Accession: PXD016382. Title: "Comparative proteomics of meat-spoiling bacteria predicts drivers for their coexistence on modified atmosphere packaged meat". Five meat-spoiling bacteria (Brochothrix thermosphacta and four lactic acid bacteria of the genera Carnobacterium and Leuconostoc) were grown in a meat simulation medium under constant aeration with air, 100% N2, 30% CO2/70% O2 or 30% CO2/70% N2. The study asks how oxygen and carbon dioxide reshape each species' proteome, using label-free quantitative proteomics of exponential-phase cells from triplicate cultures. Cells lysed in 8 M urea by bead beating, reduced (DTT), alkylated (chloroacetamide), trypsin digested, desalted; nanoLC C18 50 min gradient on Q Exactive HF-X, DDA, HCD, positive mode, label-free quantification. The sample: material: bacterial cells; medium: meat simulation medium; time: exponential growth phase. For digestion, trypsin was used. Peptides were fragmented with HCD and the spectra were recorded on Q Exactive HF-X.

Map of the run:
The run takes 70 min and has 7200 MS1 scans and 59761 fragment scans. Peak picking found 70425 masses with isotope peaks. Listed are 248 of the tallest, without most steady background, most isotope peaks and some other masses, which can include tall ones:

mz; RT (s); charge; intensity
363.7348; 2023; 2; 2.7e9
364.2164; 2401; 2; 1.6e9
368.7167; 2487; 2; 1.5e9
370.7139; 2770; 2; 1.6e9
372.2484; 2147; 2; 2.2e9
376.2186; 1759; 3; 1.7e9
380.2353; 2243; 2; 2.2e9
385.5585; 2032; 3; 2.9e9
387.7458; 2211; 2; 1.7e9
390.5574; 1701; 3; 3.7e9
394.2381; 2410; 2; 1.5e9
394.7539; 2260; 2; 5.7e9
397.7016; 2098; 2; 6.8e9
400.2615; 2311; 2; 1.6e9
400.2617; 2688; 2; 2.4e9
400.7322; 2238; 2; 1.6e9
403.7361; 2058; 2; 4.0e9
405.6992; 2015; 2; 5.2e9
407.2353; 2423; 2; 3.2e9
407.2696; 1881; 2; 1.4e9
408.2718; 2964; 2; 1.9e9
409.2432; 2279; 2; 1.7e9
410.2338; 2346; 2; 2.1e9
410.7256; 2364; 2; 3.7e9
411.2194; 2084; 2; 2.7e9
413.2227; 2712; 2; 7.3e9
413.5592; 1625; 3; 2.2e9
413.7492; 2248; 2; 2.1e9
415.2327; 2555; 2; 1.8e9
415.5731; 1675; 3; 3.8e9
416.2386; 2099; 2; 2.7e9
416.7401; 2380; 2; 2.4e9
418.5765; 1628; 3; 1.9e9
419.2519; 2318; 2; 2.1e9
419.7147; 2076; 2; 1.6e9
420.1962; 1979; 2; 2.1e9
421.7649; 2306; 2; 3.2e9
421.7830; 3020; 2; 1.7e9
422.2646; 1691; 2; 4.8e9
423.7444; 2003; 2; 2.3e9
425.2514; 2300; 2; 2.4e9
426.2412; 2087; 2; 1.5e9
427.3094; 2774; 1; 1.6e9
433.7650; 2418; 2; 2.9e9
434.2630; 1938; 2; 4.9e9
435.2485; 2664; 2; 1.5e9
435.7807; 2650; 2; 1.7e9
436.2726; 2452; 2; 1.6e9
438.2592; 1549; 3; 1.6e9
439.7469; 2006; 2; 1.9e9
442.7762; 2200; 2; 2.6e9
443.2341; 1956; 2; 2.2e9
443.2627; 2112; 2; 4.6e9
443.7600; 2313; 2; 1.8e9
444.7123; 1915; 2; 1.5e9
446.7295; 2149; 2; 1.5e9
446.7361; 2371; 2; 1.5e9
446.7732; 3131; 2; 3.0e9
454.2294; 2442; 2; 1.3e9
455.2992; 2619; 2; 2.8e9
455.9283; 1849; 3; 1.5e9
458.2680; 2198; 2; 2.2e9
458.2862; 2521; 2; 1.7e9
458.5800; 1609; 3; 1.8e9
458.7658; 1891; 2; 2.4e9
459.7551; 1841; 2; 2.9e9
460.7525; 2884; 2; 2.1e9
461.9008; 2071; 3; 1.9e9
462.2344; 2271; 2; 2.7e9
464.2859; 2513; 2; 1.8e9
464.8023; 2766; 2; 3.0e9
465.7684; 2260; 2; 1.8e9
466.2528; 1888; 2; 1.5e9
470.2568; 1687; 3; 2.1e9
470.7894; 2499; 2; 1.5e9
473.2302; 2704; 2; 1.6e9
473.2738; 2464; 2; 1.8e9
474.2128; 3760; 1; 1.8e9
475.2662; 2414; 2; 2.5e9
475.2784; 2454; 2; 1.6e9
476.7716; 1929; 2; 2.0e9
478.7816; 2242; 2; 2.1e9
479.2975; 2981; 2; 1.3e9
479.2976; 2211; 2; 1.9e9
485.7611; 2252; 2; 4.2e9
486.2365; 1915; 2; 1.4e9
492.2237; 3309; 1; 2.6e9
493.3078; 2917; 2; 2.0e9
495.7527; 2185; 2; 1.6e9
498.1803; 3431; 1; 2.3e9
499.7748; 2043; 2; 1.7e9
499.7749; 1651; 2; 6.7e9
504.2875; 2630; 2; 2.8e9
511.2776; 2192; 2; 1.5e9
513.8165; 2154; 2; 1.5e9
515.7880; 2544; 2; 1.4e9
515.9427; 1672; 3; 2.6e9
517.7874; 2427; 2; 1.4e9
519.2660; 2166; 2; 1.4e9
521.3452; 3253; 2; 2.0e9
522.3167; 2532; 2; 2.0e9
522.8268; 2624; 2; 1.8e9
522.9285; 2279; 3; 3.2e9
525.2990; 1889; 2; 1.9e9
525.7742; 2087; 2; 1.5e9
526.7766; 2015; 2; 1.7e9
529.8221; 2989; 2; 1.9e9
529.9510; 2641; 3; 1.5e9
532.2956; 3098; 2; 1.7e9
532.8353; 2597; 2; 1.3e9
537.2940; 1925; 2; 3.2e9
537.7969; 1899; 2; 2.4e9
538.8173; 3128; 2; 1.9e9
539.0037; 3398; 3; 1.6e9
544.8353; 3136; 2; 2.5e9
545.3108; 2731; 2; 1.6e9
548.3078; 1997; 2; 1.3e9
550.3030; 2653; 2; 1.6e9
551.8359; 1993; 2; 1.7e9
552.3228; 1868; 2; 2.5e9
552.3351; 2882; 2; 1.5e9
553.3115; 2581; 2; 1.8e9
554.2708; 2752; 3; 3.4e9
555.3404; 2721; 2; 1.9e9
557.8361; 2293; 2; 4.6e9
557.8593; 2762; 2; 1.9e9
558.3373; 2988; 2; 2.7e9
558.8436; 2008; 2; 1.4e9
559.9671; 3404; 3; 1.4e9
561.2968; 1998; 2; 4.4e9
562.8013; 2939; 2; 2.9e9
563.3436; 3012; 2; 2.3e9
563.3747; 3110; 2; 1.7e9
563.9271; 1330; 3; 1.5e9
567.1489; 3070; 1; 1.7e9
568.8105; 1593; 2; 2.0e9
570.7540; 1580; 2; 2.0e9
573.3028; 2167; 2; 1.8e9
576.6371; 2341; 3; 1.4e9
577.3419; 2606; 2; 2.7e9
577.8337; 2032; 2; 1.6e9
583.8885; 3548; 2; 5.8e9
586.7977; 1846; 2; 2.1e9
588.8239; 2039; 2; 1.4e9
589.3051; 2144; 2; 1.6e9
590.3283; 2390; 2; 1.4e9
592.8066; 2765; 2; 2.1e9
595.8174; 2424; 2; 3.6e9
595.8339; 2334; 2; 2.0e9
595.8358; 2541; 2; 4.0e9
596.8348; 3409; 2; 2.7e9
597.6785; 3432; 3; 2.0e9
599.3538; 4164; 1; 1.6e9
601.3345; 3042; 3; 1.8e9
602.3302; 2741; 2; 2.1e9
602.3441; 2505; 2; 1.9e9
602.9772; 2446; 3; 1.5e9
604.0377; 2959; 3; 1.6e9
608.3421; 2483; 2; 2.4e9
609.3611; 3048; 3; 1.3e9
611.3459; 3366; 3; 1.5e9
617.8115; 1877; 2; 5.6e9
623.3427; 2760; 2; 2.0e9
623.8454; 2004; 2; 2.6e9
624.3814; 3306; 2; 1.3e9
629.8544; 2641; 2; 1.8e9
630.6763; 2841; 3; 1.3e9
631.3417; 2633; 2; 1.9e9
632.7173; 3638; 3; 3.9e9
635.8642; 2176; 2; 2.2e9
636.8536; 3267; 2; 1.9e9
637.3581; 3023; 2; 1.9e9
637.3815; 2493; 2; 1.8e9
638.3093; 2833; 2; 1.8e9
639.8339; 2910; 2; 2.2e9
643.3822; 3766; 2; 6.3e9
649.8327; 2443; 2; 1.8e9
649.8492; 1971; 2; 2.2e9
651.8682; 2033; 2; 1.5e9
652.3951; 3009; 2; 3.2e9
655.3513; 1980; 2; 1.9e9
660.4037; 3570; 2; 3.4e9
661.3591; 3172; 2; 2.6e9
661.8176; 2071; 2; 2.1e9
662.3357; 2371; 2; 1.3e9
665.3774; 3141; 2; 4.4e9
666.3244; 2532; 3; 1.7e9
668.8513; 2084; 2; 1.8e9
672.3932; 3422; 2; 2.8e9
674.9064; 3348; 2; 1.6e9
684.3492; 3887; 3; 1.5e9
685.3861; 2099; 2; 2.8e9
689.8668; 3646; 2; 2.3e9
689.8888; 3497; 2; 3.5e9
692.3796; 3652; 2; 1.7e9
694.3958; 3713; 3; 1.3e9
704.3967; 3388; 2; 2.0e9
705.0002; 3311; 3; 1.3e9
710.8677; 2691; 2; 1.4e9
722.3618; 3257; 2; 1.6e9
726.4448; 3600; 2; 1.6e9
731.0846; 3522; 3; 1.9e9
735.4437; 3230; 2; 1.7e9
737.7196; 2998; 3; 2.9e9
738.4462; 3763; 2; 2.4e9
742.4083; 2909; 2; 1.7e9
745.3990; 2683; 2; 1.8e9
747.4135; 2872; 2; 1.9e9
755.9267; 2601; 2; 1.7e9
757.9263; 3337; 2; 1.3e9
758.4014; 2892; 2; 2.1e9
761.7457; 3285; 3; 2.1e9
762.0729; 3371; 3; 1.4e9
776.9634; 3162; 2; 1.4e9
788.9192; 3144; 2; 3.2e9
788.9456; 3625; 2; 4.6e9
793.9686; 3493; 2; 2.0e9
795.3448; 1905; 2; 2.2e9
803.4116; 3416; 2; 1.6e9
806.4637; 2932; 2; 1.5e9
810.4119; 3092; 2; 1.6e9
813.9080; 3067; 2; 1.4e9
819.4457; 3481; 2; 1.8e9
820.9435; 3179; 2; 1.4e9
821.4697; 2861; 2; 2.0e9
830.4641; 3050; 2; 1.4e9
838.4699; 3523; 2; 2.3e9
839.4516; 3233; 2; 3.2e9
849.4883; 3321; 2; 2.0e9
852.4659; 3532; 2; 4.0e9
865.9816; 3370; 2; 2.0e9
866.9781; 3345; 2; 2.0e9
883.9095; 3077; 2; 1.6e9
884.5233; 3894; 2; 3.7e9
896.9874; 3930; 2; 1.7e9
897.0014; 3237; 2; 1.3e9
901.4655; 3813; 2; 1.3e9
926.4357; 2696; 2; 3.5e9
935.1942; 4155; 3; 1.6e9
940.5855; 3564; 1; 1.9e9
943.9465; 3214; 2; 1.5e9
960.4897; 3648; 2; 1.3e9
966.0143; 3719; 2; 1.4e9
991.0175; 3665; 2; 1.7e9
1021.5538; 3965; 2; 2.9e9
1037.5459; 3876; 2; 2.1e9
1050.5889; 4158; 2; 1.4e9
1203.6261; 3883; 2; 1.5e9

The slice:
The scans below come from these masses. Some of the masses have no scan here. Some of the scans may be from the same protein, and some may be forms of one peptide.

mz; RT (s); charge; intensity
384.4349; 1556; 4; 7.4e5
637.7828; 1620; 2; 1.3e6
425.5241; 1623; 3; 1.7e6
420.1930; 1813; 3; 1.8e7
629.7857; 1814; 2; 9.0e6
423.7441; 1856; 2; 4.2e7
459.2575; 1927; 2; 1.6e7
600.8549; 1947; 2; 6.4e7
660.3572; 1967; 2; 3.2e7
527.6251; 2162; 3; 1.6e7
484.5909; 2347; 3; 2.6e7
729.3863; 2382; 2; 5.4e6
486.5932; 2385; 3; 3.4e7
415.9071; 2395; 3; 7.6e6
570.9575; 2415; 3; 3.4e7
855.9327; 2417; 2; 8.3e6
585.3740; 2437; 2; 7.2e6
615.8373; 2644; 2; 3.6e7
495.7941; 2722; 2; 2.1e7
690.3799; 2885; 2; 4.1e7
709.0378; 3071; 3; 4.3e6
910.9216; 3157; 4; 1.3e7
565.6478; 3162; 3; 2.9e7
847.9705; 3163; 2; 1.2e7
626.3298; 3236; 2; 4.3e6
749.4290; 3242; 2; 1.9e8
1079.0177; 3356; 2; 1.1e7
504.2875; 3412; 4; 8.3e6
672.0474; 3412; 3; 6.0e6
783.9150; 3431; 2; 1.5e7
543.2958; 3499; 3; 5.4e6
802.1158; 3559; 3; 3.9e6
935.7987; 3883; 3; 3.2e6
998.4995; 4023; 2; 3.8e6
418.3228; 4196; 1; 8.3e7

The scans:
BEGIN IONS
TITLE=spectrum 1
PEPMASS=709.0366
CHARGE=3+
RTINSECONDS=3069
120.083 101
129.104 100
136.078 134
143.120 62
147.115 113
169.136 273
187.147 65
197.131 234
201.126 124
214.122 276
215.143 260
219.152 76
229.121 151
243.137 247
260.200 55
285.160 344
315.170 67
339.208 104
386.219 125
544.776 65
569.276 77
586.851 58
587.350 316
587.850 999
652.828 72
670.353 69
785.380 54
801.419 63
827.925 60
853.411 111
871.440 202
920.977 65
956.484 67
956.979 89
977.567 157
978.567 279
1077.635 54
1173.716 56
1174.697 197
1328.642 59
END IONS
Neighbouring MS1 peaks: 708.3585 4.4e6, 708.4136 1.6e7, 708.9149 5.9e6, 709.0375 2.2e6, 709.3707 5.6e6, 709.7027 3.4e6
Peak assignments:
* 120.083 = imm. F
* 214.122 = b(2)
* 285.160 = b(3)
* 315.170 = int. AVSG
* 386.219 = y(3)
* 670.353 = y(5)
* 785.380 = y(6)
* 827.925 = y(15)²⁺
* 871.440 = y(16)²⁺
* 920.977 = y(17)²⁺
* 1328.642 = y(11)
Proposed peptide: VNAVSGGLVETEALDHFPNR (prob. 90%)
Protein: Enoyl-[acyl-carrier-protein] reductase FabL (CNY62_10305, A0A1D2KIT2)

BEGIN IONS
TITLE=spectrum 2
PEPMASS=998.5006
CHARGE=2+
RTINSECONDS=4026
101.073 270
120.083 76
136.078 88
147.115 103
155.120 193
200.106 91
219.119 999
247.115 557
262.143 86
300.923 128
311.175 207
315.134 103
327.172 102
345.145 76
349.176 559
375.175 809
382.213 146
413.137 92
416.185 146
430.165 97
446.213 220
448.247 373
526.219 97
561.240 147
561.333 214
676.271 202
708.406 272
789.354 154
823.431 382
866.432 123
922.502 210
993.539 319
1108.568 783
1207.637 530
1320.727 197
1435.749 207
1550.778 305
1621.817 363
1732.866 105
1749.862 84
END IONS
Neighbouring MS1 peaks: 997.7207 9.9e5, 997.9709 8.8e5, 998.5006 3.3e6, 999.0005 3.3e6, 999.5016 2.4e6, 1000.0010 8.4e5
Peak assignments:
* 101.073 = imm. Q
* 120.083 = imm. F
* 147.115 = y(1)
* 200.106 = int. QA
* 219.119 = a(2)
* 247.115 = b(2)
* 262.143 = y(2)
* 311.175 = b(3)-CH4SO
* 315.134 = int. QAD
* 349.176 = y(3)
* 375.175 = b(3)
* 382.213 = b(4)-CH4SO
* 430.165 = int. QADD
* 446.213 = b(4)
* 448.247 = y(4)
* 561.240 = b(5)
* 561.333 = y(5)
* 676.271 = b(6)
* 708.406 = y(6)
* 789.354 = b(7)
* 823.431 = y(7)
* 866.432 = y(16)-H2O²⁺
* 922.502 = y(8)
* 993.539 = y(9)
* 1108.568 = y(10)
* 1207.637 = y(11)
* 1320.727 = y(12)
* 1435.749 = y(13)
* 1550.778 = y(14)
* 1621.817 = y(15)
* 1732.866 = y(16)-NH3
Proposed peptide: M[Oxidation]VQADDLVDAVDFLVSDK (prob. 99%)
Protein: Enoyl-[acyl-carrier-protein] reductase FabL (CNY62_10305, A0A1D2KIT2)

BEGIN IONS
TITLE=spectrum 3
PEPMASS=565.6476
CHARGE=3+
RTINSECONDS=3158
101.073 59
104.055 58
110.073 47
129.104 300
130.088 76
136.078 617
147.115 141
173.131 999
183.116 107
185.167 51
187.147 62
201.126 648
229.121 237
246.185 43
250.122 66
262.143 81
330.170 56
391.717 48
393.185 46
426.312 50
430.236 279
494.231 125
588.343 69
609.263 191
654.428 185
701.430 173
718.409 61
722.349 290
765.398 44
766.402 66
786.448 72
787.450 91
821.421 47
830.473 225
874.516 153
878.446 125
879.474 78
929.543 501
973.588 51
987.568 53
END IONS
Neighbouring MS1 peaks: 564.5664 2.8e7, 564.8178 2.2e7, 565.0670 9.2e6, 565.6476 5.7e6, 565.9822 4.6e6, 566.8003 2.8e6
Peak assignments:
* 104.055 = imm. M
* 129.104 = y(1)-H2O
* 130.088 = y(1)-NH3
* 136.078 = imm. Y
* 147.115 = y(1)
* 262.143 = y(2)
* 330.170 = int. LDT
* 393.185 = y(3)
* 426.312 = b(4)
* 494.231 = y(4)
* 609.263 = y(5)
* 654.428 = b(6)
* 722.349 = y(6)
* 766.402 = b(14)-NH3²⁺
* 821.421 = y(7)
* 874.516 = b(8)
* 878.446 = y(8)
* 973.588 = b(9)
Proposed peptide: KVVVLDYGVLDTMDK (prob. 99%)
Protein: ABC transporter (CNY62_05450, A0A1D2KLY8)

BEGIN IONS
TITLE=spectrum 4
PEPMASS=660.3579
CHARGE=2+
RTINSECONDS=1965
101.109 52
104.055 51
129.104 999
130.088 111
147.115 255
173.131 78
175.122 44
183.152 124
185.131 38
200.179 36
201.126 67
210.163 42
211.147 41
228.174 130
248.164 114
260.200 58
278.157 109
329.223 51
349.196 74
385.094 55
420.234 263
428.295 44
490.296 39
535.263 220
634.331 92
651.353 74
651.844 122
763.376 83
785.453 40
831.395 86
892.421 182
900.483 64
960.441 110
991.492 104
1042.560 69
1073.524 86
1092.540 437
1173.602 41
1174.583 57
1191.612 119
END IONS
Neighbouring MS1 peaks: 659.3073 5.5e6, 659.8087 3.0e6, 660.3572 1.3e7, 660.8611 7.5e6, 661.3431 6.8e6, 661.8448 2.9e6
Peak assignments: no ion series assigned
Proposed peptide: no reliable match

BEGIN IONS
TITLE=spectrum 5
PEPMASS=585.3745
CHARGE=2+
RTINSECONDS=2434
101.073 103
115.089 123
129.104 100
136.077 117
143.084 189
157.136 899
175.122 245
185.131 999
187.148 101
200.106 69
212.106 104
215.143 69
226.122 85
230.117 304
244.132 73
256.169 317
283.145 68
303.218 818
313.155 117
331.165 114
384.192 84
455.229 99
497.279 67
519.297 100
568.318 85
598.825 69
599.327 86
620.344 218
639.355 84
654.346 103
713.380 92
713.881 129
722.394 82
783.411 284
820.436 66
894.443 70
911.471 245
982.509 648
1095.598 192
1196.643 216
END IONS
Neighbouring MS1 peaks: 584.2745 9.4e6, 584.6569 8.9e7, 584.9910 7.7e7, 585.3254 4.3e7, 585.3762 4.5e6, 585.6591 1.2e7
Peak assignments: no ion series assigned
Proposed peptide: no peptide assigned

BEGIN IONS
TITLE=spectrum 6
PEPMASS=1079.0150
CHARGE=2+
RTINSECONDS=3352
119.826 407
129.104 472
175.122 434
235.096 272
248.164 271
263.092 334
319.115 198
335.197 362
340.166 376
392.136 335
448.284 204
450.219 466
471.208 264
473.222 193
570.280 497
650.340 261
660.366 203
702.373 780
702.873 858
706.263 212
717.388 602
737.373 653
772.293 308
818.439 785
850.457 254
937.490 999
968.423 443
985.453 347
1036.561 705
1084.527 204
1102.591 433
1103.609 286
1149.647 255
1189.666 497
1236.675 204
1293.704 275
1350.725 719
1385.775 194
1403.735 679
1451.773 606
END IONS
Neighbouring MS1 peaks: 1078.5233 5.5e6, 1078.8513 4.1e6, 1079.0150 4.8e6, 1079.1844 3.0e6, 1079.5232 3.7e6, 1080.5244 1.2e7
Peak assignments:
* 175.122 = y(1)
* 235.096 = a(2)
* 263.092 = b(2)
* 392.136 = b(3)
* 450.219 = y(4)
* 650.340 = y(6)
* 706.263 = b(6)
* 717.388 = y(15)-H2O²⁺
* 737.373 = y(7)
* 850.457 = y(8)
* 937.490 = y(9)
* 1036.561 = y(10)
* 1149.647 = y(11)
* 1236.675 = y(12)
* 1293.704 = y(13)
* 1350.725 = y(14)
* 1451.773 = y(15)
Proposed peptide: MMEANETGGSIVSLSSLGSMR (prob. 99%)
Protein: Enoyl-[acyl-carrier-protein] reductase FabL (CNY62_10305, A0A1D2KIT2)

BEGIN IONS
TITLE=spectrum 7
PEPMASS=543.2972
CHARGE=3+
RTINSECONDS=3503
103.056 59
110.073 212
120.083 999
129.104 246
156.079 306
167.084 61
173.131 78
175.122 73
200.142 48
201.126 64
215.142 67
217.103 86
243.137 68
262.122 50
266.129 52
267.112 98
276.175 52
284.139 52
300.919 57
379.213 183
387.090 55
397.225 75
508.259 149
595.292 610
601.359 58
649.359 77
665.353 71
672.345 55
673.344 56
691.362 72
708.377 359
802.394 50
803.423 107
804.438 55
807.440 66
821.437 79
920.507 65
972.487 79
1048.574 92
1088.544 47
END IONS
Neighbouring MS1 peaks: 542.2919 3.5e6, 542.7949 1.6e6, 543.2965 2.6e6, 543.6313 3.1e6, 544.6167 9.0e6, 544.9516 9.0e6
Peak assignments:
* 120.083 = imm. F
* 173.131 = int. TV-CO
* 175.122 = y(1)
* 201.126 = int. TV
* 379.213 = y(3)
* 508.259 = y(4)
* 595.292 = y(5)
* 708.377 = y(6)
* 803.423 = b(7)-H2O
* 807.440 = y(7)
* 821.437 = b(7)
* 920.507 = b(8)
Proposed peptide: IKEMFATVLSEFGR (prob. 90%)
Protein: Enoyl-[acyl-carrier-protein] reductase FabL (CNY62_10305, A0A1D2KIT2)

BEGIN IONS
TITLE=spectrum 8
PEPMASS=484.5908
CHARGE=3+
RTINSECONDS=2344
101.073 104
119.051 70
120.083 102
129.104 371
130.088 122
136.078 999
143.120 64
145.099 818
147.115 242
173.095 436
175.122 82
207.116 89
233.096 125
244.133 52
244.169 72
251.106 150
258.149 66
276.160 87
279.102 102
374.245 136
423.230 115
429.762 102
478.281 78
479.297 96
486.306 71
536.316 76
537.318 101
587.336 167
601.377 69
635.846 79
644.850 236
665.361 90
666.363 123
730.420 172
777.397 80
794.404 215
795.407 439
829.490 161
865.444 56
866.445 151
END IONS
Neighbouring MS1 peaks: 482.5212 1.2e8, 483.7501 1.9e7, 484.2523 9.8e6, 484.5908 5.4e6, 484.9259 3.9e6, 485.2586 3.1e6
Peak assignments:
* 129.104 = y(1)-H2O
* 130.088 = y(1)-NH3
* 136.078 = imm. Y
* 147.115 = y(1)
* 244.133 = int. DK
* 244.169 = y(5)²⁺
* 251.106 = a(2)
* 279.102 = b(2)
* 374.245 = y(4)
* 479.297 = y(9)²⁺
* 587.336 = y(11)²⁺
* 601.377 = y(6)
* 635.846 = y(12)-H2O²⁺
* 644.850 = y(12)²⁺
* 730.420 = y(7)
* 829.490 = y(8)
Proposed peptide: YDTDKVENLGGLK (prob. 99%)
Protein: ABC transporter (CNY62_05450, A0A1D2KLY8)
Likely interfering peptide: TAEELFEK/2 at m/z 483.75, with b(2) 173.095, y(2) 276.160, y(3) 423.230, y(4) 536.316, y(5) 665.361, y(6) 794.404, y(7) 865.444

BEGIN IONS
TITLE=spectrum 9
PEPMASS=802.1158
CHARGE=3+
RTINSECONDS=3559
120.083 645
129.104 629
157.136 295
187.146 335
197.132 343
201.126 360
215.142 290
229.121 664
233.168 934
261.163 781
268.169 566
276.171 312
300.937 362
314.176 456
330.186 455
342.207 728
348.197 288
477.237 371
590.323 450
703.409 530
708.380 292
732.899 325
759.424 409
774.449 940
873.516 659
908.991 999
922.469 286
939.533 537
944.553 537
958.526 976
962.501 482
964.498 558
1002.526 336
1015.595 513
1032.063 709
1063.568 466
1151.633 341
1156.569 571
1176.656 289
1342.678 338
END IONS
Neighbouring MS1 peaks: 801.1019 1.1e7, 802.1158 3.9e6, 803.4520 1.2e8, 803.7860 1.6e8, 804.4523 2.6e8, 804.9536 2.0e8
Peak assignments:
* 120.083 = imm. F
* 129.104 = y(1)-H2O
* 201.126 = a(2)
* 229.121 = b(2)
* 342.207 = b(3)
* 759.424 = y(14)²⁺
* 908.991 = y(17)²⁺
* 958.526 = y(18)²⁺
* 962.501 = y(8)
* 1032.063 = y(19)²⁺
Proposed peptide: LDIFVNNAASGVLKPVM[Oxidation]ELTEK (prob. 90%)
Protein: Enoyl-[acyl-carrier-protein] reductase FabL (CNY62_10305, A0A1D2KIT2)
Likely interfering peptide: VDVLLVQQGLFDTR/2 at m/z 801.96, with y(2) 276.171, b(3) 314.176, y(6) 708.380, y(8) 964.498, y(9) 1063.568, y(10) 1176.656

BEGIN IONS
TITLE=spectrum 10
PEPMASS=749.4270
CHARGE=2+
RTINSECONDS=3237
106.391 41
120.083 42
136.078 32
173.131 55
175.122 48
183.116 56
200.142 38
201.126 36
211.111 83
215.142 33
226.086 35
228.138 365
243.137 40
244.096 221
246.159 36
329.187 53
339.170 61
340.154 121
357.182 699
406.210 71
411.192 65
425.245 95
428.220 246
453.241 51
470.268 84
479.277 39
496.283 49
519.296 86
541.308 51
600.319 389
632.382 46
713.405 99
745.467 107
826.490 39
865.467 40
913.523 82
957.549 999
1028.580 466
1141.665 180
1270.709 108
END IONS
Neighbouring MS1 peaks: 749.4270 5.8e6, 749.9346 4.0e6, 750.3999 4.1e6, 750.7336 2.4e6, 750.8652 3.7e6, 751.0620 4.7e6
Peak assignments:
* 173.131 = int. IS-CO
* 175.122 = y(1)
* 183.116 = int. IS-H2O
* 200.142 = a(2)
* 201.126 = int. IS
* 211.111 = b(2)-NH3
* 215.142 = int. EL-CO
* 226.086 = int. NE-H2O
* 228.138 = b(2)
* 243.137 = int. EL
* 244.096 = int. NE
* 329.187 = a(3)
* 339.170 = b(3)-H2O
* 340.154 = b(3)-NH3
* 357.182 = b(3)
* 406.210 = y(4)
* 428.220 = int. NELA
* 453.241 = b(4)-NH3
* 470.268 = b(4)
* 479.277 = y(9)²⁺
* 519.296 = y(5)
* 541.308 = b(5)
* 632.382 = y(6)
* 745.467 = y(7)
* 957.549 = y(9)
* 1028.580 = y(10)
* 1141.665 = y(11)
* 1270.709 = y(12)
Proposed peptide: INELAPDLIISSGR (prob. 99%)
Protein: ABC transporter (CNY62_05450, A0A1D2KLY8)

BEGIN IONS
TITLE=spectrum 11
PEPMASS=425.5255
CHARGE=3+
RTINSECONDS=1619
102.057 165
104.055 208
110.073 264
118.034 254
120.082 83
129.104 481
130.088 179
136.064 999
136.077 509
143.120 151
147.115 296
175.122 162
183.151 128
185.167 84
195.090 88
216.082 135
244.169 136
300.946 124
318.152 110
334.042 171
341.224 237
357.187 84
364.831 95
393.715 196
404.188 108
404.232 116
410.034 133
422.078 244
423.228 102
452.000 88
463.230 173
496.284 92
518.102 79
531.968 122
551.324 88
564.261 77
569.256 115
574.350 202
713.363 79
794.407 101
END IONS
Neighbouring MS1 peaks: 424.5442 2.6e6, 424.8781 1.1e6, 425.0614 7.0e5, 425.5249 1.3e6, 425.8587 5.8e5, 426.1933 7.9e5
Peak assignments:
* 102.057 = imm. E
* 104.055 = imm. M
* 120.082 = imm. F
* 129.104 = y(1)-H2O
* 130.088 = y(1)-NH3
* 147.115 = y(1)
* 404.188 = precursor-CH4SO³⁺
* 423.228 = y(3)
* 463.230 = y(7)²⁺
* 551.324 = y(4)
* 564.261 = y(9)²⁺
* 794.407 = y(6)
Proposed peptide: M[Oxidation]SDMNEKFEK (prob. 98%)
Protein: ABC transporter (CNY62_05450, A0A1D2KLY8)

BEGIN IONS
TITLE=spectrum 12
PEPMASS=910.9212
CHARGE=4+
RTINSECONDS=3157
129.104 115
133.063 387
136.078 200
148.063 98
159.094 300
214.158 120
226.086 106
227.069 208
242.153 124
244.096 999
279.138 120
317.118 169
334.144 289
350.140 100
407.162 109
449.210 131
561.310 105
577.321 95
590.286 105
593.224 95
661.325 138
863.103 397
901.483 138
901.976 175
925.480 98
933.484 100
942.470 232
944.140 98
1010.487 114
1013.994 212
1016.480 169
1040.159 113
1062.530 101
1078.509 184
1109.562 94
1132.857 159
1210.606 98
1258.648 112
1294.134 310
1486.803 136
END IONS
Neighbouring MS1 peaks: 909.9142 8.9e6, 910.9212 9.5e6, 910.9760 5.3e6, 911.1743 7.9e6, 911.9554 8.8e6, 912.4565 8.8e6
Peak assignments:
* 136.078 = imm. Y
* 159.094 = imm. W
* 226.086 = b(2)-H2O
* 227.069 = b(2)-NH3
* 244.096 = b(2)
* 350.140 = int. YDA
* 407.162 = b(3)
* 561.310 = int. PSFTK
* 577.321 = y(5)
* 593.224 = b(5)
* 863.103 = y(23)³⁺
* 944.140 = y(25)³⁺
* 1013.994 = y(18)²⁺
* 1016.480 = y(27)³⁺
* 1040.159 = y(28)³⁺
* 1078.509 = y(29)³⁺
* 1132.857 = y(30)³⁺
* 1294.134 = y(23)²⁺
Proposed peptide: DQYDAGC[Carbamidomethyl]GWPSFTKPINQTEVAEHTDDTLGMR selected as M+1 (prob. 60%)
Protein: Peptide methionine sulfoxide reductase MsrB (msrB, A0A1D2L049), if the peptide is right

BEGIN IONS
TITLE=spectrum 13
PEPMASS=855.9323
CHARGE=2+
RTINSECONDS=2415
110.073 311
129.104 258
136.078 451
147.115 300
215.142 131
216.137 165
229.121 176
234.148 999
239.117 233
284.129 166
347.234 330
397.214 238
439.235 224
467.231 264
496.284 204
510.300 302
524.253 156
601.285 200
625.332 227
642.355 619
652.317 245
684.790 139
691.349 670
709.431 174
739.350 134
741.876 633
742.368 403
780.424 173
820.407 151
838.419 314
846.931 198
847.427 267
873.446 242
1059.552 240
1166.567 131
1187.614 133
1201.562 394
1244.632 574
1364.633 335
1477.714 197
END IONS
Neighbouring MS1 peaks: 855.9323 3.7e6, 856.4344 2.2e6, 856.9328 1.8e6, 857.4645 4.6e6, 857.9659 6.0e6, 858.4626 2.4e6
Peak assignments:
* 110.073 = imm. H
* 129.104 = y(1)-H2O
* 136.078 = imm. Y
* 147.115 = y(1)
* 216.137 = y(2)-H2O
* 229.121 = b(2)
* 234.148 = y(2)
* 239.117 = int. TH
* 347.234 = y(3)
* 439.235 = a(4)
* 467.231 = b(4)
* 510.300 = y(4)
* 524.253 = b(5)
* 601.285 = b(11)²⁺
* 652.317 = b(6)
* 691.349 = y(12)²⁺
* 739.350 = b(7)
* 741.876 = y(13)²⁺
* 820.407 = b(8)-H2O
* 838.419 = b(8)
* 846.931 = precursor-H2O²⁺
* 847.427 = precursor-NH3²⁺
* 873.446 = y(7)
* 1059.552 = y(9)
* 1187.614 = y(10)
* 1201.562 = b(11)
* 1244.632 = y(11)
* 1364.633 = b(12)
* 1477.714 = b(13)
Proposed peptide: VETHGQSVSFEYISK (prob. 99%)
Protein: ABC transporter (CNY62_05450, A0A1D2KLY8)

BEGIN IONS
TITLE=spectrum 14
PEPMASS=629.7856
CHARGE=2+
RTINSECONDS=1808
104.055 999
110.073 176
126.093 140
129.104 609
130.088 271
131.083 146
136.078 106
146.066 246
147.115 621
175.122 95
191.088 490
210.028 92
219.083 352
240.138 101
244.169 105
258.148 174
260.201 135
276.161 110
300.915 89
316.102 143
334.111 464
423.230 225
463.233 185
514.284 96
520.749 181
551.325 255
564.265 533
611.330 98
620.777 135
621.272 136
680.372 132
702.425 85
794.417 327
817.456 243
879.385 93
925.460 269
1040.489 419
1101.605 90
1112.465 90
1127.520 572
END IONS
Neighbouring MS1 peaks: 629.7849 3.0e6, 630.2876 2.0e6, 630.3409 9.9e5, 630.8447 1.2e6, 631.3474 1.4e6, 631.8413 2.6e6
Against scan 11, the neutral mass is about 16.00 Da lighter. Shared peaks include that scan's y(1), y(3), y(4), y(6), y(7)²⁺ and y(9)²⁺.
Peak assignments:
* 104.055 = imm. M
* 129.104 = y(1)-H2O
* 130.088 = y(1)-NH3
* 147.115 = y(1)
* 191.088 = a(2)
* 219.083 = b(2)
* 258.148 = y(2)-H2O
* 276.161 = y(2)
* 316.102 = b(3)-H2O
* 334.111 = b(3)
* 423.230 = y(3)
* 463.233 = y(7)²⁺
* 520.749 = y(8)²⁺
* 551.325 = y(4)
* 564.265 = y(9)²⁺
* 620.777 = precursor-H2O²⁺
* 621.272 = precursor-NH3²⁺
* 680.372 = y(5)
* 794.417 = y(6)
* 925.460 = y(7)
* 1040.489 = y(8)
* 1112.465 = b(9)
* 1127.520 = y(9)
Proposed peptide: MSDMNEKFEK (prob. 99%)
Protein: ABC transporter (CNY62_05450, A0A1D2KLY8)

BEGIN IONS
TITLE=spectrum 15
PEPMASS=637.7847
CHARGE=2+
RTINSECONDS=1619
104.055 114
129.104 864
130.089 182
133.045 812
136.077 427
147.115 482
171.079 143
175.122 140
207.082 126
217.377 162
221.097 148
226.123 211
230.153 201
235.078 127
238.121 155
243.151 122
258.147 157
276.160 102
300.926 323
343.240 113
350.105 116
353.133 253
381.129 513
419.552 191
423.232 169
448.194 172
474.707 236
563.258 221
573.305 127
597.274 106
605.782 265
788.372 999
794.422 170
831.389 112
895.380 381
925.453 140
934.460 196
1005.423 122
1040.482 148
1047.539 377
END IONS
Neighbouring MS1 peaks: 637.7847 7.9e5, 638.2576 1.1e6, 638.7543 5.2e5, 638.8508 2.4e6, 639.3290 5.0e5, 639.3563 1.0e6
Same neutral mass as scan 11, in a different charge state and at about the same time. Shared peaks include that scan's y(1), y(3) and y(6).
Peak assignments:
* 104.055 = imm. M
* 129.104 = y(1)-H2O
* 130.089 = y(1)-NH3
* 147.115 = y(1)
* 171.079 = b(2)-CH4SO
* 207.082 = a(2)
* 235.078 = b(2)
* 258.147 = y(2)-H2O
* 276.160 = y(2)
* 350.105 = b(3)
* 423.232 = y(3)
* 605.782 = precursor-CH4SO²⁺
* 794.422 = y(6)
* 925.453 = y(7)
* 1040.482 = y(8)
Proposed peptide: M[Oxidation]SDMNEKFEK (prob. 99%)
Protein: ABC transporter (CNY62_05450, A0A1D2KLY8)

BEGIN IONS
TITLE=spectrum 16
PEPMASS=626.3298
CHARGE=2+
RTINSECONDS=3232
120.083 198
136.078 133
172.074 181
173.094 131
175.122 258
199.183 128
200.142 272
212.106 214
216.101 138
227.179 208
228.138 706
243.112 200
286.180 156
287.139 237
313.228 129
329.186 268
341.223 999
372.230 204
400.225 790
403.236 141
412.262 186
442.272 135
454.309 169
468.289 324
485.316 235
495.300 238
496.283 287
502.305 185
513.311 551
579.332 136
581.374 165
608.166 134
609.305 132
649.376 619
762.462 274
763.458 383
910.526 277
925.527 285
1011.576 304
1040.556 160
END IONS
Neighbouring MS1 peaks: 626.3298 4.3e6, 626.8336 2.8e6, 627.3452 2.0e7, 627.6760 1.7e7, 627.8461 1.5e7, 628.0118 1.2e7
Peak assignments:
* 120.083 = imm. F
* 136.078 = imm. Y
* 175.122 = y(1)
* 212.106 = b(2)
* 403.236 = y(3)
* 502.305 = y(4)
* 649.376 = y(5)
* 762.462 = y(6)
* 925.527 = y(7)
* 1040.556 = y(8)
Proposed peptide: NPDYIFVIDR (prob. 99%)
Protein: ABC transporter (CNY62_05450, A0A1D2KLY8)

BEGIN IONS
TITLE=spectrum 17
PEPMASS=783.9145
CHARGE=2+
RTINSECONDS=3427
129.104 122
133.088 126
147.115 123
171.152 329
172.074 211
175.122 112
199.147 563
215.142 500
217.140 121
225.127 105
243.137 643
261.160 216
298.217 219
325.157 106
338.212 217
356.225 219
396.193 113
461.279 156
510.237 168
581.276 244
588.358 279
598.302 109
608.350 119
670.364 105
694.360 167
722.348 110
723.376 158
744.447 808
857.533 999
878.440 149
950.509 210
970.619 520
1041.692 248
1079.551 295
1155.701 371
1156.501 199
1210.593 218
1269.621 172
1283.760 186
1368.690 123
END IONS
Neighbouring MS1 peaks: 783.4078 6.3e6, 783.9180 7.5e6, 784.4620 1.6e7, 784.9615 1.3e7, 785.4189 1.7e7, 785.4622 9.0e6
Against scan 3, this peptide measures about 128.11 Da lighter. The peaks in common include scan 3's y(1), y(6) and y(8).
Peak assignments:
* 129.104 = y(1)-H2O
* 147.115 = y(1)
* 171.152 = a(2)
* 199.147 = b(2)
* 298.217 = b(3)
* 722.348 = y(6)
* 878.440 = y(8)
* 1269.621 = y(11)
* 1368.690 = y(12)
Proposed peptide: VVVLDYGVLDTMDK (prob. 90%); ELLMENLDFTVNK selected as M+1 (prob. 5%)
Protein: ABC transporter (CNY62_05450, A0A1D2KLY8)
Likely interfering peptide: GNLGANAILGVSIAAAR/2 at m/z 784.46, with b(2) 172.074, y(1) 175.122, y(6) 588.358, b(7) 598.302, y(8) 744.447, y(9) 857.533, y(10) 970.619, y(12) 1155.701, y(14) 1283.760

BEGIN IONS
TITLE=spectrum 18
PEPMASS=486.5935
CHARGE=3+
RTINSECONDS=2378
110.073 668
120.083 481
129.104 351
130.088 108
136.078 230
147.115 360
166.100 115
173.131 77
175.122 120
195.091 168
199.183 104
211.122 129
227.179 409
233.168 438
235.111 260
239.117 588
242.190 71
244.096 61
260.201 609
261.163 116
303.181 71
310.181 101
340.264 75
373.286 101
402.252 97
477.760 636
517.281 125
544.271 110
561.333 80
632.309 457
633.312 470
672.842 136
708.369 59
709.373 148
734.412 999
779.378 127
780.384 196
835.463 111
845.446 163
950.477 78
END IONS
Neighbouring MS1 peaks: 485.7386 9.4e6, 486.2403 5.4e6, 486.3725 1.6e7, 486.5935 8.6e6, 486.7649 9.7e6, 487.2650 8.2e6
Peak assignments:
* 110.073 = imm. H
* 129.104 = y(1)-H2O
* 130.088 = y(1)-NH3
* 136.078 = imm. Y
* 147.115 = y(1)
* 173.131 = a(2)
* 310.181 = y(2)
* 544.271 = y(8)²⁺
* 672.842 = y(11)²⁺
* 709.373 = b(7)
* 950.477 = y(7)
Proposed peptide: ISGLHSNIYYYK (prob. 99%)
Protein: Adapter protein MecA (mecA, A0A1D2L7U5)

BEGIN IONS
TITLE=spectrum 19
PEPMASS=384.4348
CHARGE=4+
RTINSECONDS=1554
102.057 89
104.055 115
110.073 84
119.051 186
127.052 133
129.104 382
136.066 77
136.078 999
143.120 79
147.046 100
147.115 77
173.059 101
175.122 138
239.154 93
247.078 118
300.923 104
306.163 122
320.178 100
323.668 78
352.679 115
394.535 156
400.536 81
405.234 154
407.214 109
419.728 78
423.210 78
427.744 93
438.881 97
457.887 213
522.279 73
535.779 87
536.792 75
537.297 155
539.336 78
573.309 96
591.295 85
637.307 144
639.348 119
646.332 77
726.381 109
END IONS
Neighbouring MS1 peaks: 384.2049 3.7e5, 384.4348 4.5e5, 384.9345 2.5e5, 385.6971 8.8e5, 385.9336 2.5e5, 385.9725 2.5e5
Peak assignments:
* 102.057 = imm. E
* 104.055 = imm. M
* 110.073 = imm. H
* 136.078 = imm. Y
* 173.059 = int. GD
* 175.122 = y(1)
* 306.163 = y(2)
* 320.178 = y(5)²⁺
* 400.536 = y(10)³⁺
* 405.234 = y(3)
* 427.744 = y(7)²⁺
* 438.881 = y(11)³⁺
* 457.887 = y(12)³⁺
* 535.779 = y(9)²⁺
* 591.295 = y(10)-H2O²⁺
* 639.348 = y(5)
* 726.381 = y(6)
Proposed peptide: YGDESEKSPHVMR (prob. 99%)
Protein: Adapter protein MecA (mecA, A0A1D2L7U5)

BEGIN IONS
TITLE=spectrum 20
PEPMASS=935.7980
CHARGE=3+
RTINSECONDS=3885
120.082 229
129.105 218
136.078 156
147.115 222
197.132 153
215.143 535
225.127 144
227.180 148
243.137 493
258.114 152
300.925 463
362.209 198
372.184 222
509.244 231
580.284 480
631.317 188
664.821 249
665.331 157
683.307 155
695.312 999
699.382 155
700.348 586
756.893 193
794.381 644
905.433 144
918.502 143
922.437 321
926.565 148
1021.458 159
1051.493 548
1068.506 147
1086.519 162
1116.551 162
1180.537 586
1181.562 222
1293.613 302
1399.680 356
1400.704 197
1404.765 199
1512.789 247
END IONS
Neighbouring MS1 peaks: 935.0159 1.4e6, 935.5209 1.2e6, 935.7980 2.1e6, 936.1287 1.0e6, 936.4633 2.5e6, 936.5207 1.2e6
Peak assignments:
* 129.105 = y(1)-H2O
* 147.115 = y(1)
* 215.143 = a(2)
* 225.127 = b(2)-H2O
* 227.180 = int. IL
* 243.137 = b(2)
* 258.114 = int. EQ
* 362.209 = y(3)
* 372.184 = b(3)
* 509.244 = y(4)
* 580.284 = y(5)
* 631.317 = y(6)-CH4SO
* 664.821 = b(11)²⁺
* 683.307 = b(6)-H2O
* 695.312 = y(6)
* 700.348 = b(12)²⁺
* 756.893 = b(13)²⁺
* 794.381 = y(7)
* 905.433 = y(8)-NH3
* 922.437 = y(8)
* 1051.493 = y(9)
* 1068.506 = b(9)-H2O
* 1086.519 = b(9)
* 1180.537 = y(10)
* 1293.613 = y(11)
* 1399.680 = b(12)
* 1512.789 = b(13)
Proposed peptide: EIEDDVEKQIEAILEEQVDAM[Oxidation]NTK (prob. 99%)
Protein: Adapter protein MecA (mecA, A0A1D2L7U5)

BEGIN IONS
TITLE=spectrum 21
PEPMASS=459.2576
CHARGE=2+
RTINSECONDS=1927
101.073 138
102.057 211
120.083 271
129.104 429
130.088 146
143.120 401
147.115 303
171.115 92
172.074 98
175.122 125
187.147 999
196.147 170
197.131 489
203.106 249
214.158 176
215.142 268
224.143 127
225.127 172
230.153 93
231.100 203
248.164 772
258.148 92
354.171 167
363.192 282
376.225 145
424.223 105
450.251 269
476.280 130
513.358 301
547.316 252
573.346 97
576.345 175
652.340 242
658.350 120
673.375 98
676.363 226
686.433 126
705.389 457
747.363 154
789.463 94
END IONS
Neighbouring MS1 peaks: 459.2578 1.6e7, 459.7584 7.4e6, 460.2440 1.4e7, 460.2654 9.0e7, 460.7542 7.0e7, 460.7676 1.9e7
Peak assignments:
* 101.073 = a(1)
* 102.057 = imm. E
* 129.104 = y(1)-H2O
* 130.088 = y(1)-NH3
* 147.115 = y(1)
* 214.158 = a(2)
* 224.143 = b(2)-H2O
* 225.127 = b(2)-NH3
* 230.153 = y(2)-H2O
* 248.164 = y(2)
* 354.171 = b(3)-NH3
* 363.192 = y(3)
* 424.223 = b(4)-H2O
* 450.251 = precursor-H2O²⁺
* 476.280 = y(4)
* 547.316 = y(5)
* 652.340 = b(6)-H2O
* 658.350 = y(6)-H2O
* 676.363 = y(6)
Proposed peptide: QLEAIDTK (prob. 99%)
Protein: ABC transporter (CNY62_05450, A0A1D2KLY8)

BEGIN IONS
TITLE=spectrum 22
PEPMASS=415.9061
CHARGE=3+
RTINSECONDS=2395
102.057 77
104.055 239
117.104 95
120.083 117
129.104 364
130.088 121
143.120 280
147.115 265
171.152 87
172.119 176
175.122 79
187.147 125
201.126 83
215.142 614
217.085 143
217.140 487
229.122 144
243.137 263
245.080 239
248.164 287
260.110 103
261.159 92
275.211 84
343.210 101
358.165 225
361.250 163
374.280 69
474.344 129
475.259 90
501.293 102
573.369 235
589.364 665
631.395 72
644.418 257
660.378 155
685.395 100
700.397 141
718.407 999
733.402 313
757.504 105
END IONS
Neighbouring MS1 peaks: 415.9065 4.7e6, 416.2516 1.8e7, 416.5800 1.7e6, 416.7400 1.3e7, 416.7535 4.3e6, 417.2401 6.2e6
Peak assignments:
* 102.057 = imm. E
* 104.055 = imm. M
* 129.104 = y(1)-H2O
* 130.088 = y(1)-NH3
* 147.115 = y(1)
* 217.140 = a(2)
* 275.211 = y(2)
* 374.280 = y(3)
* 501.293 = y(9)²⁺
* 644.418 = y(6)
* 757.504 = y(7)
Proposed peptide: MIDEIGNVVKK (prob. 99%)
Protein: ABC transporter (CNY62_05450, A0A1D2KLY8)
Likely interfering peptide: IEDILTK/2 at m/z 416.25, with b(2) 243.137, y(2) 248.164, b(3) 358.165, y(3) 361.250, y(5) 589.364, y(6) 718.407

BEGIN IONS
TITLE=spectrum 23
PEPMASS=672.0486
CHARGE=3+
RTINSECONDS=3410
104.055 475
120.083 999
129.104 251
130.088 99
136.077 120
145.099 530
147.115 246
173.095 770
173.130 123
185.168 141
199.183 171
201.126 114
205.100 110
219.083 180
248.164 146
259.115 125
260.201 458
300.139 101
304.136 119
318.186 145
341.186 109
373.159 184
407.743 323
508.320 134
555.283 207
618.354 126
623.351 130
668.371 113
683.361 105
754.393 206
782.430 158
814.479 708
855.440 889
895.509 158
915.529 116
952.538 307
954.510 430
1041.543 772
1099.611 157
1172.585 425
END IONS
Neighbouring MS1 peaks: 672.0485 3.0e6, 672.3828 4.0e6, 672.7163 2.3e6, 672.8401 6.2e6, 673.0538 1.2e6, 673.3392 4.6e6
Peak assignments:
* 120.083 = imm. F
* 129.104 = y(1)-H2O
* 130.088 = y(1)-NH3
* 147.115 = y(1)
* 205.100 = b(2)
* 260.201 = y(2)
* 318.186 = b(3)
* 407.743 = y(7)²⁺
* 555.283 = int. PVDKD
* 618.354 = y(5)
* 668.371 = int. PVDKDL
* 683.361 = b(6)
* 782.430 = b(7)
* 814.479 = y(7)
* 895.509 = b(8)
* 915.529 = y(8)
* 952.538 = b(9)
* 1099.611 = b(10)
Proposed peptide: FGLIHDVLGFTPVDKDLK (prob. 99%)
Protein: ABC transporter (CNY62_05450, A0A1D2KLY8)
Likely interfering peptide: TAMSVTMDFLTK/2 at m/z 672.84, with b(2) 173.095, y(2) 248.164, b(3) 304.136, y(4) 508.320, y(5) 623.351, y(6) 754.393, y(7) 855.440, y(8) 954.510, y(9) 1041.543, y(10) 1172.585

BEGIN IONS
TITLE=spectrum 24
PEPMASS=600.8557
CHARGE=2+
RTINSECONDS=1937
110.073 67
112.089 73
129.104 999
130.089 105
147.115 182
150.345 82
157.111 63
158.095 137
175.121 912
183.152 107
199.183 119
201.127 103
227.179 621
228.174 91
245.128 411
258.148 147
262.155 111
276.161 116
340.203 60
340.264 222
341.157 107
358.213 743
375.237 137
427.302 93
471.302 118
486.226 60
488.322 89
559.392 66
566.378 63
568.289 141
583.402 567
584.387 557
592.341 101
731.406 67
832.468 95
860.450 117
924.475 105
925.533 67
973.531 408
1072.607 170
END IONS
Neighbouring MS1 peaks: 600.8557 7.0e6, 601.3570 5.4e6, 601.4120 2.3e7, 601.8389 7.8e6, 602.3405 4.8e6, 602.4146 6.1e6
Peak assignments:
* 129.104 = y(1)-H2O
* 130.089 = y(1)-NH3
* 147.115 = y(1)
* 228.174 = b(2)
* 258.148 = y(2)-H2O
* 276.161 = y(2)
* 375.237 = y(3)
* 488.322 = y(4)
* 592.341 = precursor-NH3²⁺
* 731.406 = y(6)
* 860.450 = y(7)
* 925.533 = b(8)
* 973.531 = y(8)
* 1072.607 = y(9)
Proposed peptide: KVIENELVEK (prob. 99%)
Protein: ABC transporter (CNY62_05450, A0A1D2KLY8)

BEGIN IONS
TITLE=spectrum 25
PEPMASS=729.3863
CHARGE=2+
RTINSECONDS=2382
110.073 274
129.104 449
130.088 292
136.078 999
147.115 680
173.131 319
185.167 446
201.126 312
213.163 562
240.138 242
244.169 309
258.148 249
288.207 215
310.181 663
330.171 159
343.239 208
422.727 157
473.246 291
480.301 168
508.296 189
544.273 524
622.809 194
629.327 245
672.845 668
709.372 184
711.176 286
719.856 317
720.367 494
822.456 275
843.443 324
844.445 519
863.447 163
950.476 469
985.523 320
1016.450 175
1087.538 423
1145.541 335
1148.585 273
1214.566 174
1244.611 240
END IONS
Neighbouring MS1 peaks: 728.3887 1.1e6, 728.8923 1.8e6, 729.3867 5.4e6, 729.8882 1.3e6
The same neutral mass as scan 18, at another charge and at about the same time. Shared peaks include scan 18's b(7), y(1), y(2), y(7), y(8)²⁺ and y(11)²⁺.
Peak assignments:
* 110.073 = imm. H
* 129.104 = y(1)-H2O
* 130.088 = y(1)-NH3
* 136.078 = imm. Y
* 147.115 = y(1)
* 173.131 = a(2)
* 201.126 = b(2)
* 240.138 = b(3)-H2O
* 258.148 = b(3)
* 310.181 = y(2)
* 473.246 = y(3)
* 480.301 = a(5)
* 508.296 = b(5)
* 544.273 = y(8)²⁺
* 629.327 = y(10)²⁺
* 672.845 = y(11)²⁺
* 709.372 = b(7)
* 822.456 = b(8)
* 863.447 = y(6)
* 950.476 = y(7)
* 985.523 = b(9)
* 1087.538 = y(8)
* 1148.585 = b(10)
Proposed peptide: ISGLHSNIYYYK (prob. 99%)
Protein: Adapter protein MecA (mecA, A0A1D2L7U5)

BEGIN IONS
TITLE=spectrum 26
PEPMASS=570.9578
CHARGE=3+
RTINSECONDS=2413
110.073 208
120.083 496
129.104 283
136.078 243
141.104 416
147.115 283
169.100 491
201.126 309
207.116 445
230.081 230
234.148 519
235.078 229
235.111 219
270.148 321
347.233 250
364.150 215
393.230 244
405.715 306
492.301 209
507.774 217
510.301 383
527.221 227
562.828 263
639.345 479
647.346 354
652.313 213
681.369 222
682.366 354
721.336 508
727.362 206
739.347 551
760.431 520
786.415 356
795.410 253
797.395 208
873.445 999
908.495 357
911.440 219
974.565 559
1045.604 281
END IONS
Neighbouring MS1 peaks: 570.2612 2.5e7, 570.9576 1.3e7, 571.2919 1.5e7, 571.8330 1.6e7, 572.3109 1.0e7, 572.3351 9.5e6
Same neutral mass as scan 13, in a different charge state and at about the same time. Shared peaks include that scan's b(6), b(7), y(1), y(2), y(3), y(4) and y(7).
Peak assignments:
* 110.073 = imm. H
* 120.083 = imm. F
* 129.104 = y(1)-H2O
* 136.078 = imm. Y
* 147.115 = y(1)
* 201.126 = a(2)
* 207.116 = int. SF-CO
* 234.148 = y(2)
* 235.111 = int. SF
* 347.233 = y(3)
* 510.301 = y(4)
* 527.221 = int. SFEY
* 639.345 = y(5)
* 652.313 = b(6)
* 721.336 = b(7)-H2O
* 739.347 = b(7)
* 786.415 = y(6)
* 797.395 = y(14)-H2O²⁺
* 873.445 = y(7)
Proposed peptide: VETHGQSVSFEYISK (prob. 99%)
Protein: ABC transporter (CNY62_05450, A0A1D2KLY8)

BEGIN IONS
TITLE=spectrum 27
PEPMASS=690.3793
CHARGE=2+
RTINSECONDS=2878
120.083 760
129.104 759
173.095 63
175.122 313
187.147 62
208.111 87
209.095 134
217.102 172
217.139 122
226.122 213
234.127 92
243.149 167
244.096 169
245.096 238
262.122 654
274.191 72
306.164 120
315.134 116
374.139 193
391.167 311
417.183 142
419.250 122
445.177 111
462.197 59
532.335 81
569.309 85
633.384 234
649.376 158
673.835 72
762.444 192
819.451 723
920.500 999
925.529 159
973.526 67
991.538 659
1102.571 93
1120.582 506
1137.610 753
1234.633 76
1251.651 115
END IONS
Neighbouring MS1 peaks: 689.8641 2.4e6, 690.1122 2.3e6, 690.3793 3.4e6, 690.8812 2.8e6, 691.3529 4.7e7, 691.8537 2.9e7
Compared with scan 16, the neutral mass is about 128.10 Da heavier. Recurring here: that scan's y(1), y(5) and y(7).
Peak assignments:
* 120.083 = imm. F
* 175.122 = y(1)
* 226.122 = b(2)-NH3
* 243.149 = b(2)
* 569.309 = y(9)²⁺
* 649.376 = y(5)
* 925.529 = y(7)
* 1120.582 = y(9)-NH3
* 1137.610 = y(9)
* 1234.633 = y(10)-NH3
* 1251.651 = y(10)
Proposed peptide: KNPDYIFVIDR (prob. 99%)
Protein: ABC transporter (CNY62_05450, A0A1D2KLY8)
Likely interfering peptide: FNEATGETLLMR/2 at m/z 691.35, with b(2) 262.122, y(2) 306.164, b(3) 391.167, y(3) 419.250, y(4) 532.335, y(5) 633.384, y(7) 819.451, y(8) 920.500, y(9) 991.538

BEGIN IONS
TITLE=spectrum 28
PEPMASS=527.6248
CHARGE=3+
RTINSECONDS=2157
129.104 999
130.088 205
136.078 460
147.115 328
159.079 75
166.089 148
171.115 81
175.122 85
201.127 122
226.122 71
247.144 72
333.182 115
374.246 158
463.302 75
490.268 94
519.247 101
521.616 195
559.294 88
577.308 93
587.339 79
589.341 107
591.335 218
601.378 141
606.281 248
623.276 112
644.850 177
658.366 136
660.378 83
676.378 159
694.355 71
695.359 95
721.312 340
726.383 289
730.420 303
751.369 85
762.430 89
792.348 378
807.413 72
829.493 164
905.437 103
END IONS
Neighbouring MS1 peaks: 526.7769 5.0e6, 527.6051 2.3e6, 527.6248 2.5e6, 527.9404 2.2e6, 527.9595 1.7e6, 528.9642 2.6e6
Peak assignments:
* 129.104 = y(1)-H2O
* 130.088 = y(1)-NH3
* 136.078 = imm. Y
* 147.115 = y(1)
* 374.246 = y(4)
* 521.616 = precursor-NH3³⁺
* 587.339 = y(11)²⁺
* 601.378 = y(6)
* 623.276 = b(5)
* 644.850 = y(12)²⁺
* 726.383 = y(13)²⁺
* 730.420 = y(7)
* 751.369 = b(6)
* 829.493 = y(8)
Proposed peptide: KYDTDKVENLGGLK selected as M+1 (prob. 99%)
Protein: ABC transporter (CNY62_05450, A0A1D2KLY8)

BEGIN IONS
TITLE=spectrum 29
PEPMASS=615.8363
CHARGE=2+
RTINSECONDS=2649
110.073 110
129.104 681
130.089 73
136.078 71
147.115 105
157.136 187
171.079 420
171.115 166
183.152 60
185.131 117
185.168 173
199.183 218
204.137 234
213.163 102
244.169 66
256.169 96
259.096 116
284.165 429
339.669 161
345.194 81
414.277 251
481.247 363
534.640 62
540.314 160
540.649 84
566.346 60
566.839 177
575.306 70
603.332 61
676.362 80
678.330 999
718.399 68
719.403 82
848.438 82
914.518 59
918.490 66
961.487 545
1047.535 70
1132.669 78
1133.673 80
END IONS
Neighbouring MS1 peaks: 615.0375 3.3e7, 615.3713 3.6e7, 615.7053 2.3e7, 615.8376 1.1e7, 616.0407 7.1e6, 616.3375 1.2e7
Peak assignments:
* 171.115 = b(2)
* 575.306 = y(5)
Proposed peptide: LGLGDTVVGM[Oxidation]PR (prob. 60%)
Protein: ABC transporter (CNY62_05450, A0A1D2KLY8), if the peptide is right

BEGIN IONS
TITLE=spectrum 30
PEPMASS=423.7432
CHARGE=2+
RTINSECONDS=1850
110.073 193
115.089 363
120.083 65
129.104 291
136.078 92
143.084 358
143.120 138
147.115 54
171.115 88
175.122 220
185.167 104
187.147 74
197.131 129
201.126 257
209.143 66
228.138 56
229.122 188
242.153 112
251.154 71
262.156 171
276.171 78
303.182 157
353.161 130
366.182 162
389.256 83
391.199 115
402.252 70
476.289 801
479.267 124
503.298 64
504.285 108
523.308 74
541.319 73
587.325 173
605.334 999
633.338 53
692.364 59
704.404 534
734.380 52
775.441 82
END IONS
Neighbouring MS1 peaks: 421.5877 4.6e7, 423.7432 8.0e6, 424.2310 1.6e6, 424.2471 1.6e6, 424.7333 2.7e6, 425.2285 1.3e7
Peak assignments:
* 115.089 = a(2)
* 143.084 = b(2)
* 143.120 = int. AV-CO
* 171.115 = int. AV
* 175.122 = y(1)
* 201.126 = int. SL
* 229.122 = int. VE
* 242.153 = b(3)
* 276.171 = y(2)
* 389.256 = y(3)
* 476.289 = y(4)
* 587.325 = y(5)-H2O
* 605.334 = y(5)
* 704.404 = y(6)
* 775.441 = y(7)
Proposed peptide: AAVESLTR (prob. 99%)
Protein: Enoyl-[acyl-carrier-protein] reductase FabL (CNY62_10305, A0A1D2KIT2)

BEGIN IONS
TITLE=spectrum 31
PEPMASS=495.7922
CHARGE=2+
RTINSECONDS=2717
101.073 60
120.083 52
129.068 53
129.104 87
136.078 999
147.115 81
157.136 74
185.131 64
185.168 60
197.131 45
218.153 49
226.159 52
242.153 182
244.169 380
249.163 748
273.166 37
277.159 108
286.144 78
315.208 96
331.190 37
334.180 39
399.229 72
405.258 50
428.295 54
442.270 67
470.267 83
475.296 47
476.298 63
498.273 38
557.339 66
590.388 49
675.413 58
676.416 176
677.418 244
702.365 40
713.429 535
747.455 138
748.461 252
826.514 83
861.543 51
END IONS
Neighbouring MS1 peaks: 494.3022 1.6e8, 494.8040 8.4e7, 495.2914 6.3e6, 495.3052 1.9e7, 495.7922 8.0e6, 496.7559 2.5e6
Peak assignments:
* 129.104 = y(1)-H2O
* 136.078 = imm. Y
* 147.115 = y(1)
* 157.136 = int. LA-CO
* 185.131 = int. LA
* 226.159 = y(2)-H2O
* 244.169 = y(2)
* 249.163 = a(2)
* 277.159 = b(2)
* 286.144 = int. GVE
* 315.208 = y(3)
* 334.180 = b(3)
* 399.229 = int. LGVE
* 428.295 = y(4)
* 557.339 = y(5)
* 713.429 = y(7)
* 826.514 = y(8)
Proposed peptide: YLGVELAPK selected as M+1 (prob. 90%)
Protein: Enoyl-[acyl-carrier-protein] reductase FabL (CNY62_10305, A0A1D2KIT2)

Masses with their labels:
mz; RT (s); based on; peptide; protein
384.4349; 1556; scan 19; YGDESEKSPHVMR; mecA
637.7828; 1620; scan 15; M[Oxidation]SDMNEKFEK; ABC transporter (A0A1D2KLY8)
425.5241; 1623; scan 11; M[Oxidation]SDMNEKFEK; ABC transporter (A0A1D2KLY8)
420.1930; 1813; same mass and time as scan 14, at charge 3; MSDMNEKFEK; ABC transporter (A0A1D2KLY8)
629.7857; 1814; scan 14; MSDMNEKFEK; ABC transporter (A0A1D2KLY8)
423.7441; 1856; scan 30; AAVESLTR; Enoyl-[acyl-carrier-protein] reductase FabL (A0A1D2KIT2)
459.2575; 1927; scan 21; QLEAIDTK; ABC transporter (A0A1D2KLY8)
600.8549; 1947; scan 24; KVIENELVEK; ABC transporter (A0A1D2KLY8)
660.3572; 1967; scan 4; unlabelled; -
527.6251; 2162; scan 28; KYDTDKVENLGGLK selected as M+1; ABC transporter (A0A1D2KLY8)
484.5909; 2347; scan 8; YDTDKVENLGGLK; ABC transporter (A0A1D2KLY8)
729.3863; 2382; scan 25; ISGLHSNIYYYK; mecA
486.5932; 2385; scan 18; ISGLHSNIYYYK; mecA
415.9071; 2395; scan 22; MIDEIGNVVKK; ABC transporter (A0A1D2KLY8)
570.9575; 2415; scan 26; VETHGQSVSFEYISK; ABC transporter (A0A1D2KLY8)
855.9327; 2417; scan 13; VETHGQSVSFEYISK; ABC transporter (A0A1D2KLY8)
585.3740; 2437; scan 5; unlabelled; -
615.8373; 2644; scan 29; LGLGDTVVGM[Oxidation]PR (uncertain); ABC transporter (A0A1D2KLY8), if the peptide is right
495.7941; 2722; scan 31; YLGVELAPK selected as M+1; Enoyl-[acyl-carrier-protein] reductase FabL (A0A1D2KIT2)
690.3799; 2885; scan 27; KNPDYIFVIDR; ABC transporter (A0A1D2KLY8)
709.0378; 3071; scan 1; VNAVSGGLVETEALDHFPNR; Enoyl-[acyl-carrier-protein] reductase FabL (A0A1D2KIT2)
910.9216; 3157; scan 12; DQYDAGC[Carbamidomethyl]GWPSFTKPINQTEVAEHTDDTLGMR selected as M+1 (uncertain); msrB, if the peptide is right
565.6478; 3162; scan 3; KVVVLDYGVLDTMDK; ABC transporter (A0A1D2KLY8)
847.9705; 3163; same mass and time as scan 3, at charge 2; KVVVLDYGVLDTMDK; ABC transporter (A0A1D2KLY8)
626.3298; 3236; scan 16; NPDYIFVIDR; ABC transporter (A0A1D2KLY8)
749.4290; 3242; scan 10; INELAPDLIISSGR; ABC transporter (A0A1D2KLY8)
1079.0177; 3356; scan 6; MMEANETGGSIVSLSSLGSMR; Enoyl-[acyl-carrier-protein] reductase FabL (A0A1D2KIT2)
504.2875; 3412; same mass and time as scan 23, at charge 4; FGLIHDVLGFTPVDKDLK; ABC transporter (A0A1D2KLY8)
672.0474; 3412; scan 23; FGLIHDVLGFTPVDKDLK; ABC transporter (A0A1D2KLY8)
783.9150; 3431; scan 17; VVVLDYGVLDTMDK; ABC transporter (A0A1D2KLY8)
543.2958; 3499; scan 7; IKEMFATVLSEFGR; Enoyl-[acyl-carrier-protein] reductase FabL (A0A1D2KIT2)
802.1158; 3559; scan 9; LDIFVNNAASGVLKPVM[Oxidation]ELTEK; Enoyl-[acyl-carrier-protein] reductase FabL (A0A1D2KIT2)
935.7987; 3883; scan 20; EIEDDVEKQIEAILEEQVDAM[Oxidation]NTK; mecA
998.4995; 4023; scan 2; M[Oxidation]VQADDLVDAVDFLVSDK; Enoyl-[acyl-carrier-protein] reductase FabL (A0A1D2KIT2)
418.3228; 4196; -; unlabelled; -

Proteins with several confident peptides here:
- Scans 1, 2, 6, 7, 9, 30 and 31: 7 peptides of Enoyl-[acyl-carrier-protein] reductase FabL (CNY62_10305, A0A1D2KIT2). These scans cover residues 67-102, 125-145, 158-174, 178-197 and 213-230 of its 250 residues.
- Scans 3, 8, 10, 11, 13, 14, 15, 16, 17, 21, 22, 23, 24, 26, 27 and 28: 13 peptides of ABC transporter (CNY62_05450, A0A1D2KLY8). These scans cover residues 52-66, 87-100, 107-130, 168-175, 208-251, 263-272 and 302-312 of its 312 residues. Scan 29 may belong here too.
- Scans 18, 19, 20 and 25: 3 peptides of Adapter protein MecA (mecA, A0A1D2L7U5). These scans cover residues 102-125, 153-164 and 193-205 of its 226 residues.